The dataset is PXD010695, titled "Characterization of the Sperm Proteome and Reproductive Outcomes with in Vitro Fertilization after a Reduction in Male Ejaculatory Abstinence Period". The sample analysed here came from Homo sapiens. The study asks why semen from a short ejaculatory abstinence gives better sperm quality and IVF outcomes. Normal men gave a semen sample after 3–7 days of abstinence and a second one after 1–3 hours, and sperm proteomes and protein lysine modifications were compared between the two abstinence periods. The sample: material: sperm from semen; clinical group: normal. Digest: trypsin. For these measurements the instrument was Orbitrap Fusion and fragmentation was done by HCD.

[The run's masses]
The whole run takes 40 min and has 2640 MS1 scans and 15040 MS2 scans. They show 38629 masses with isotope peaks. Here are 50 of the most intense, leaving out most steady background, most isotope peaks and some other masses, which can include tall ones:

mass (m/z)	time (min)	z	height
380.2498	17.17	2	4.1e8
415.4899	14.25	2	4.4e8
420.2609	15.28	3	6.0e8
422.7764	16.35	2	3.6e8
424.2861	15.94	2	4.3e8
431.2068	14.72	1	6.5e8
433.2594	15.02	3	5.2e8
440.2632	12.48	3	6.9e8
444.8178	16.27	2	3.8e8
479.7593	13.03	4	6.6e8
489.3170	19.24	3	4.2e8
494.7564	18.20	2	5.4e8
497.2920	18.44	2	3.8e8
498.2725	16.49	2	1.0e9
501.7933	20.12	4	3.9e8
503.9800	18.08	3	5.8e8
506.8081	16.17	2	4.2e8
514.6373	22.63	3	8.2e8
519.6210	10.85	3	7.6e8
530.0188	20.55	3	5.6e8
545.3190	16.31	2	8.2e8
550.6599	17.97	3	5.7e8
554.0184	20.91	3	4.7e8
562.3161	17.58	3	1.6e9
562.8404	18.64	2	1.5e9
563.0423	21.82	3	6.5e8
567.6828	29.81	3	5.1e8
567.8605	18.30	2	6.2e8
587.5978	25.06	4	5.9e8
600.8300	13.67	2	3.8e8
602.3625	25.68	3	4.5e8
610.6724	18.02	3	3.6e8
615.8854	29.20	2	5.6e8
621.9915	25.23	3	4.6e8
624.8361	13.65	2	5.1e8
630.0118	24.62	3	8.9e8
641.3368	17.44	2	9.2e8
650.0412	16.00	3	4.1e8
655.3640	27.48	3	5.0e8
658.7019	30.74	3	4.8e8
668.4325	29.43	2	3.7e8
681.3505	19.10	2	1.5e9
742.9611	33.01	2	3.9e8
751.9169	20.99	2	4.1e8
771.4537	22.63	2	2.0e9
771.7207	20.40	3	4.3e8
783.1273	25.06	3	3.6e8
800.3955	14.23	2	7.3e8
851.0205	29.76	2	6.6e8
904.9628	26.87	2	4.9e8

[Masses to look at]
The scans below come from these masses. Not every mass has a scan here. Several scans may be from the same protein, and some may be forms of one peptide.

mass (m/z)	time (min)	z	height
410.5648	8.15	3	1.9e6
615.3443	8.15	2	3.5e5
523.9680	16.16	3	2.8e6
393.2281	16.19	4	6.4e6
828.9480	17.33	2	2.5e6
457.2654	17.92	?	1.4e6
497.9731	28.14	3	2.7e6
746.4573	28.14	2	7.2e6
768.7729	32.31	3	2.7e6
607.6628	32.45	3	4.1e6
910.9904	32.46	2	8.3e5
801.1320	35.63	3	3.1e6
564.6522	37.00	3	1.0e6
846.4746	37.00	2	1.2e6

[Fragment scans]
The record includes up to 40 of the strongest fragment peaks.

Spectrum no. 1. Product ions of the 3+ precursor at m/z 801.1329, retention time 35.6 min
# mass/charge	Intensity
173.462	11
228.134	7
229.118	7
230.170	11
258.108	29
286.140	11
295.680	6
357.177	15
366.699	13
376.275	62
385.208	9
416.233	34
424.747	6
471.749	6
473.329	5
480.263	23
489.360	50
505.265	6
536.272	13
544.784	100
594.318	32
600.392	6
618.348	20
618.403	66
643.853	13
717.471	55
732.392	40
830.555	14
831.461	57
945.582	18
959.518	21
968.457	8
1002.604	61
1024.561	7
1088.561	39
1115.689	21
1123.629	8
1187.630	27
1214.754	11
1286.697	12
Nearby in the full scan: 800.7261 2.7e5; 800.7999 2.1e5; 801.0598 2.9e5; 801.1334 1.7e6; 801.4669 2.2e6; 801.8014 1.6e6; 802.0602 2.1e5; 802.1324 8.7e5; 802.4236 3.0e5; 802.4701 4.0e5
Rank 1: [TMT6plex]-M[Oxidation]QINVQEVVLGDLVEIK[TMT6plex]
Confidence: 99%
Fragment annotation:
ion	m/z
y3+	618.40
y1+	376.28
y7+	1002.60
b5+	831.46
y4+	717.47
y2+	489.36
b4+	732.39
b7+	1088.56
int(QE)	258.11
b8+	1187.63
y8+	1115.69
b6+	959.52
b3+	618.35
y6+	945.58
int(VQE)	357.18
y5+	830.56
b9+	1286.70
int(LGD)	286.14
intact tag	230.17
y9+	1214.75
int(VLGD)	385.21
b8-CH4SO+	1123.63
int(EV)	229.12
int(IN)	228.13
b7-CH4SO+	1024.56
y3-H2O+	600.39
b2+	505.27

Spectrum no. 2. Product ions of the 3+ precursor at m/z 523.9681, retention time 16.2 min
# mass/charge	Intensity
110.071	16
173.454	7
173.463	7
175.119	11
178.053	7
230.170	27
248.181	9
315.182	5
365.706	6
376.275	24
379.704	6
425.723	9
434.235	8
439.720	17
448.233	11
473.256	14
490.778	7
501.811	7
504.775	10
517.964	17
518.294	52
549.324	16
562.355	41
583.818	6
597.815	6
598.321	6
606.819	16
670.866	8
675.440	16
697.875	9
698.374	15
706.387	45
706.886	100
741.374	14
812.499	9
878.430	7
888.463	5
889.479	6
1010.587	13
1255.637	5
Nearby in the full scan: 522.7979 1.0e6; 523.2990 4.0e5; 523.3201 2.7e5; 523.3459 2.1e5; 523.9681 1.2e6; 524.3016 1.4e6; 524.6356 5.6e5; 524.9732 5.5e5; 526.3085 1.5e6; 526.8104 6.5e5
Rank 1: [TMT6plex]-QDREHLWK[TMT6plex]
Confidence: 99%
Fragment annotation:
ion	m/z
precursor-NH3+++	518.29
y2+	562.36
intact tag	230.17
y1+	376.28
precursor-H2O+++	517.96
b5-NH3++	439.72
y6++	549.32
y3+	675.44
imm. H	110.07
b2+	473.26
b4-NH3+	741.37
b5++	448.23
b6++	504.78
y4+	812.50
b5-NH3+	878.43
b4++	379.70
y7-NH3++	598.32
b7++	597.82
b3++	315.18

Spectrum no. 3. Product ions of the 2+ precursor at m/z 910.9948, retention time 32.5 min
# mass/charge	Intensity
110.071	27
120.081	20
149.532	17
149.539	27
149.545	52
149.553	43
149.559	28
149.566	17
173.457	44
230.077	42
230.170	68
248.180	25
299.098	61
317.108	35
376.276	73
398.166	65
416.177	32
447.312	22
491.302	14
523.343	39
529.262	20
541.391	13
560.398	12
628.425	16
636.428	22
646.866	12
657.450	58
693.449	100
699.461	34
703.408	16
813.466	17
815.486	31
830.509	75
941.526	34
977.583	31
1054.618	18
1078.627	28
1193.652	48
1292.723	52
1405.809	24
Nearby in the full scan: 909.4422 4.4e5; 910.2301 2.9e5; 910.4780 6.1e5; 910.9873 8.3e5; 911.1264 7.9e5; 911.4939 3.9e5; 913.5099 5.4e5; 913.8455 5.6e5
Rank 1: NDSVIVDTFHGLFK[TMT6plex]
Confidence: 99%
Fragment annotation:
ion	m/z
y4+	693.45
y5+	830.51
y1+	376.28
intact tag	230.17
b4-H2O+	398.17
b3-H2O+	299.10
y9+	1292.72
y8+	1193.65
b2+	230.08
y2+	523.34
b3+	317.11
b4+	416.18
y6+	977.58
y7+	1078.63
imm. H	110.07
y10+	1405.81
y3+	636.43
imm. F	120.08
b5+	529.26
y10++	703.41
y9++	646.87

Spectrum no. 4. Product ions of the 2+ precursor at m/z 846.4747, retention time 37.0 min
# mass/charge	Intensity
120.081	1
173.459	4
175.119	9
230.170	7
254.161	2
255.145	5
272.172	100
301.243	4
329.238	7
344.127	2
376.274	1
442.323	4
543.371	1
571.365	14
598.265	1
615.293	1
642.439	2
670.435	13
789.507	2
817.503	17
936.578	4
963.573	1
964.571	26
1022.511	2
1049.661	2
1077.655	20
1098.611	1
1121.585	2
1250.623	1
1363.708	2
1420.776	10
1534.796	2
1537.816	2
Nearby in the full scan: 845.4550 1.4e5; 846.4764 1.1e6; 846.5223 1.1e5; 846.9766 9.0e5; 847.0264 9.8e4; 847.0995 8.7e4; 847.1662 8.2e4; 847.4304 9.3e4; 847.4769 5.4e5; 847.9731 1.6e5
Rank 1: [TMT6plex]-VLEVFFIPMDPR
Confidence: 99%
Fragment annotation:
ion	m/z
y2+	272.17
b6+	964.57
b7+	1077.66
b5+	817.50
b3+	571.37
b4+	670.44
b10+	1420.78
y1+	175.12
b1+	329.24
intact tag	230.17
y2-NH3+	255.15
b2+	442.32
a6+	936.58
a1+	301.24
int(PMD)	344.13
y11+	1363.71
y2-H2O+	254.16
a7+	1049.66
a5+	789.51
a4+	642.44
y8+	1022.51
y9+	1121.59
y10+	1250.62
y5-NH3+	598.27
a3+	543.37
y5+	615.29
imm. F	120.08

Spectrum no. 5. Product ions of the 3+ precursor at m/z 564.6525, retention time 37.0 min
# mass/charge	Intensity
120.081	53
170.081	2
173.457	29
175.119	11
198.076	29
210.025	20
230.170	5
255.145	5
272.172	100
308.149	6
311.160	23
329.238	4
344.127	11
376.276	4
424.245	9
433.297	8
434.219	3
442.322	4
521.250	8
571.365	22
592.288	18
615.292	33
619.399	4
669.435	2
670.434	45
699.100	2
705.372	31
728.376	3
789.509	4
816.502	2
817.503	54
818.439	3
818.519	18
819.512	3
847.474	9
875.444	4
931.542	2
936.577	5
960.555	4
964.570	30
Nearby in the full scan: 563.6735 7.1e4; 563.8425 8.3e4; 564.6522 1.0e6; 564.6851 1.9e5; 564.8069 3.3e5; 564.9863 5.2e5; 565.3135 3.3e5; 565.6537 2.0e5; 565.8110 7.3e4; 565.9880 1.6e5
Same neutral mass as scan 4, in a different charge state and at about the same time. Recurring here: that scan's b2+, b3+, b4+, b5+, b6+, y1+, y2+ and y5+.
Rank 1: [TMT6plex]-VLEVFFIPMDPR
Confidence: 99%
Fragment annotation:
ion	m/z
y2+	272.17
b5+	817.50
imm. F	120.08
b4+	670.43
y5+	615.29
b6+	964.57
b3+	571.37
int(PMD)	344.13
y1+	175.12
y5++	308.15
a6+	936.58
intact tag	230.17
y2-NH3+	255.15
y7+	875.44
b2+	442.32
a5+	789.51
b1+	329.24
y6+	728.38

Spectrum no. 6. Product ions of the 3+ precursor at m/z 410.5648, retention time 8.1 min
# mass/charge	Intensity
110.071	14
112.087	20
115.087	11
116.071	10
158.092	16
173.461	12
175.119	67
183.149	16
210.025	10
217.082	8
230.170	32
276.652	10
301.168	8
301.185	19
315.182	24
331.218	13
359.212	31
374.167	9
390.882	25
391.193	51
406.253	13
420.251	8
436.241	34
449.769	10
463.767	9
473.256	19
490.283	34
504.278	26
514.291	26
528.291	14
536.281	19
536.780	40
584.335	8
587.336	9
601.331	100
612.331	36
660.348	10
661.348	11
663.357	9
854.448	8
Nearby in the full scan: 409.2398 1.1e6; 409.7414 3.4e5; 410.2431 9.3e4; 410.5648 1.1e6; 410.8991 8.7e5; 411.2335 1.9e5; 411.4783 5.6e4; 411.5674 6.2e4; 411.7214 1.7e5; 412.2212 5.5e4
Rank 1: [TMT6plex]-ENRPISER
Confidence: 99%
Fragment annotation:
ion	m/z
y5+	601.33
y1+	175.12
y3+	391.19
b3-NH3+	612.33
y7++	436.24
intact tag	230.17
b1+	359.21
y4+	504.28
b3++	315.18
imm. R-NH3	112.09
b2+	473.26
y1-NH3+	158.09
b7++	528.29
a1+	331.22
y3-NH3+	374.17
b6++	463.77
int(SE)	217.08
y7-NH3+	854.45
b5++	420.25
y5++	301.17

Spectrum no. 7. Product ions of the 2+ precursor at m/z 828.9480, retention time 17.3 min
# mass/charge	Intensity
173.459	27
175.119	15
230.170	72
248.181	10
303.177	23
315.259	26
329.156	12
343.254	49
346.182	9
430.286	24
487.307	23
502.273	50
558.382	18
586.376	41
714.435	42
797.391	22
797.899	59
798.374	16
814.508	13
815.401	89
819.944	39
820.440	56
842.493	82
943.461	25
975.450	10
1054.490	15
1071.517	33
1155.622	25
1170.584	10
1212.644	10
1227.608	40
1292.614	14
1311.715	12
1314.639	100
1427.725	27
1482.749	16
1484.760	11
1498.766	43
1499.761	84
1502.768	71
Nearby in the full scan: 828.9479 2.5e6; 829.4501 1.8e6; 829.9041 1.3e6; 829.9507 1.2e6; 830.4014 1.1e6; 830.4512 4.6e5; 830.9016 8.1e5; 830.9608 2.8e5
Rank 1: [TMT6plex]-LSGVQQPSEGVGGGR
Confidence: 99%
Fragment annotation:
ion	m/z
y14+	1314.64
y9+	815.40
b6+	842.49
intact tag	230.17
precursor-NH3++	820.44
y6+	502.27
b1+	343.25
b5+	714.44
b4+	586.38
y13+	1227.61
precursor-H2O++	819.94
y11+	1071.52
a1+	315.26
y10+	943.46
b9+	1155.62
b2+	430.29
b3+	487.31
y9-H2O+	797.39
a4+	558.38
y9-NH3+	798.37
y1+	175.12
y11-NH3+	1054.49
b11+	1311.72
y4-NH3+	329.16
y12+	1170.58
b10+	1212.64
y4+	346.18

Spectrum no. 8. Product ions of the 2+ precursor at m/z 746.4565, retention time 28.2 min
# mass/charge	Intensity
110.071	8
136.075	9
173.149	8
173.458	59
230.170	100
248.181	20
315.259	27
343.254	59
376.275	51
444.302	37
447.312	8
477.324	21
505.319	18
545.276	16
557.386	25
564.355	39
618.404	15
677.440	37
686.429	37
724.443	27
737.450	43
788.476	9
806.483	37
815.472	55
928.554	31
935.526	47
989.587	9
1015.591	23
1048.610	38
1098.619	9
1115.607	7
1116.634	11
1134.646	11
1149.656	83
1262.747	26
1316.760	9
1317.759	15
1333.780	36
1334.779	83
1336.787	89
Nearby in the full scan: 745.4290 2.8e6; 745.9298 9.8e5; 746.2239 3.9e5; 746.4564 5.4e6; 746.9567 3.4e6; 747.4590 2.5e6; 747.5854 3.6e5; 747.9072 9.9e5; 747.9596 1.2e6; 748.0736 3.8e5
Rank 1: [TMT6plex]-LTLEELSTK[TMT6plex]
Confidence: 99%
Fragment annotation:
ion	m/z
intact tag	230.17
y8+	1149.66
b1+	343.25
b5+	815.47
y1+	376.28
y6+	935.53
precursor-H2O++	737.45
y3+	564.36
y7+	1048.61
b4+	686.43
b2+	444.30
y5+	806.48
y4+	677.44
b6+	928.55
a1+	315.26
b3+	557.39
b7+	1015.59
y2+	477.32
b8+	1116.63
y5-H2O+	788.48
b8-H2O+	1098.62

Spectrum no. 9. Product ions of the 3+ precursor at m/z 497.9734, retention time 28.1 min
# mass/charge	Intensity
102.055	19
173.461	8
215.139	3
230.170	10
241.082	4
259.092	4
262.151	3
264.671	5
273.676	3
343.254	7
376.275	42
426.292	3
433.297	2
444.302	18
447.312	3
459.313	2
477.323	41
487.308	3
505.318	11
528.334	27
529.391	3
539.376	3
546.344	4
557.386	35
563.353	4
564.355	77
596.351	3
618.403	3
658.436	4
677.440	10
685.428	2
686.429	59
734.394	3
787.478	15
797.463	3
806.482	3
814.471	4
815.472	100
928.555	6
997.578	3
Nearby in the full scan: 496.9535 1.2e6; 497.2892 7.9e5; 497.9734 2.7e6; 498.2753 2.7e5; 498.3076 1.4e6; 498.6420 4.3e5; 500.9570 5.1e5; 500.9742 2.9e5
Same neutral mass as scan 8, at another charge and at about the same time. Shared peaks include that scan's b4+, b5+, b6+, y1+, y2+, y3+, y4+ and y5+.
Rank 1: [TMT6plex]-LTLEELSTK[TMT6plex]
Confidence: 99%
Fragment annotation:
ion	m/z
b5+	815.47
y3+	564.36
b4+	686.43
y1+	376.28
y2+	477.32
b3+	557.39
imm. E	102.06
b2+	444.30
a5+	787.48
intact tag	230.17
y4+	677.44
b1+	343.25
b6+	928.56
int(EE-H2O)	241.08
a4+	658.44
y3-H2O+	546.34
int(EE)	259.09
int(TL)	215.14
a3+	529.39
y5+	806.48
b7-H2O+	997.58
b5-H2O+	797.46
b2-H2O+	426.29
y3-H2O++	273.68
b3-H2O+	539.38
y2-H2O+	459.31

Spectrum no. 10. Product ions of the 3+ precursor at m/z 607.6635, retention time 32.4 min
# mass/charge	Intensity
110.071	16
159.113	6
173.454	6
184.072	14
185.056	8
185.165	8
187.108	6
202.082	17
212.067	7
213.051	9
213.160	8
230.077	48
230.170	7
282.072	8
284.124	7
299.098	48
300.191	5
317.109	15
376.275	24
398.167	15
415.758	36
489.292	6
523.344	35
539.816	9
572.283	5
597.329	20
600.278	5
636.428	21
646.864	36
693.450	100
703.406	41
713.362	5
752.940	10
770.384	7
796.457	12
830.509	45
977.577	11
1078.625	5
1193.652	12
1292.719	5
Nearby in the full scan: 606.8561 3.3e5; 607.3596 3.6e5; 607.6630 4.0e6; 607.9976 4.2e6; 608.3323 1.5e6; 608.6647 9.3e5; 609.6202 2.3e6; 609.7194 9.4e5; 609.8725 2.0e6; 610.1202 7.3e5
Same neutral mass as scan 3, at another charge and at about the same time. The peaks in common include scan 3's y4+, y5+, y6+, y7+, y8+, y9+, y9++ and y10++.
Rank 1: NDSVIVDTFHGLFK[TMT6plex]
Confidence: 99%
Fragment annotation:
ion	m/z
y4+	693.45
b2+	230.08
b3-H2O+	299.10
y5+	830.51
y10++	703.41
y9++	646.86
y5++	415.76
y2+	523.34
y1+	376.28
y3+	636.43
y8++	597.33
a2+	202.08
imm. H	110.07
b4-H2O+	398.17
b3+	317.11
y8+	1193.65
y12++	796.46
y6+	977.58
y11++	752.94
y7++	539.82
b2-NH3+	213.05
int(VI-CO)	185.17
int(VI)	213.16
b2-H2O+	212.07
intact tag	230.17
int(SV)	187.11
int(SV-CO)	159.11
y6++	489.29
y7+	1078.63
int(SVI)	300.19
y9+	1292.72

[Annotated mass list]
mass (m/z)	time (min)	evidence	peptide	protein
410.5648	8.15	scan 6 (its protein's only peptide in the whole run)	[TMT6plex]-ENRPISER	DOCK4 (rests on one peptide)
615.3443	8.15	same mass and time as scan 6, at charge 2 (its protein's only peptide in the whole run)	[TMT6plex]-ENRPISER	DOCK4 (rests on one peptide)
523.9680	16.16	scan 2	[TMT6plex]-QDREHLWK[TMT6plex]	POR
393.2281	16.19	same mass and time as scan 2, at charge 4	[TMT6plex]-QDREHLWK[TMT6plex]	POR
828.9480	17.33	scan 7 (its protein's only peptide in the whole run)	[TMT6plex]-LSGVQQPSEGVGGGR	COG4 (rests on one peptide)
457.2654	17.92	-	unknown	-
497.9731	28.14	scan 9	[TMT6plex]-LTLEELSTK[TMT6plex]	ATP1A4
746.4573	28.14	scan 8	[TMT6plex]-LTLEELSTK[TMT6plex]	ATP1A4
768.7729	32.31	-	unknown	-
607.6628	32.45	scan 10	NDSVIVDTFHGLFK[TMT6plex]	USP11 (or a close relative)
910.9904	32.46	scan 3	NDSVIVDTFHGLFK[TMT6plex]	USP11 (or a close relative)
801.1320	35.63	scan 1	[TMT6plex]-M[Oxidation]QINVQEVVLGDLVEIK[TMT6plex]	ATP1A4
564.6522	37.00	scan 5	[TMT6plex]-VLEVFFIPMDPR	USP11
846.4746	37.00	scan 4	[TMT6plex]-VLEVFFIPMDPR	USP11

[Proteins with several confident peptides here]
- Scans 1, 8 and 9: 2 peptides of Sodium/potassium-transporting ATPase subunit alpha-4 (ATP1A4, Q13733). These scans cover residues 54-62 and 186-202 of its 1029 residues.
- Scans 3, 4, 5 and 10: 2 peptides of Ubiquitin carboxyl-terminal hydrolase 11 (USP11, P51784). These scans cover residues 450-463 and 495-506 of its 963 residues. 1 of the peptides could also come from a close relative.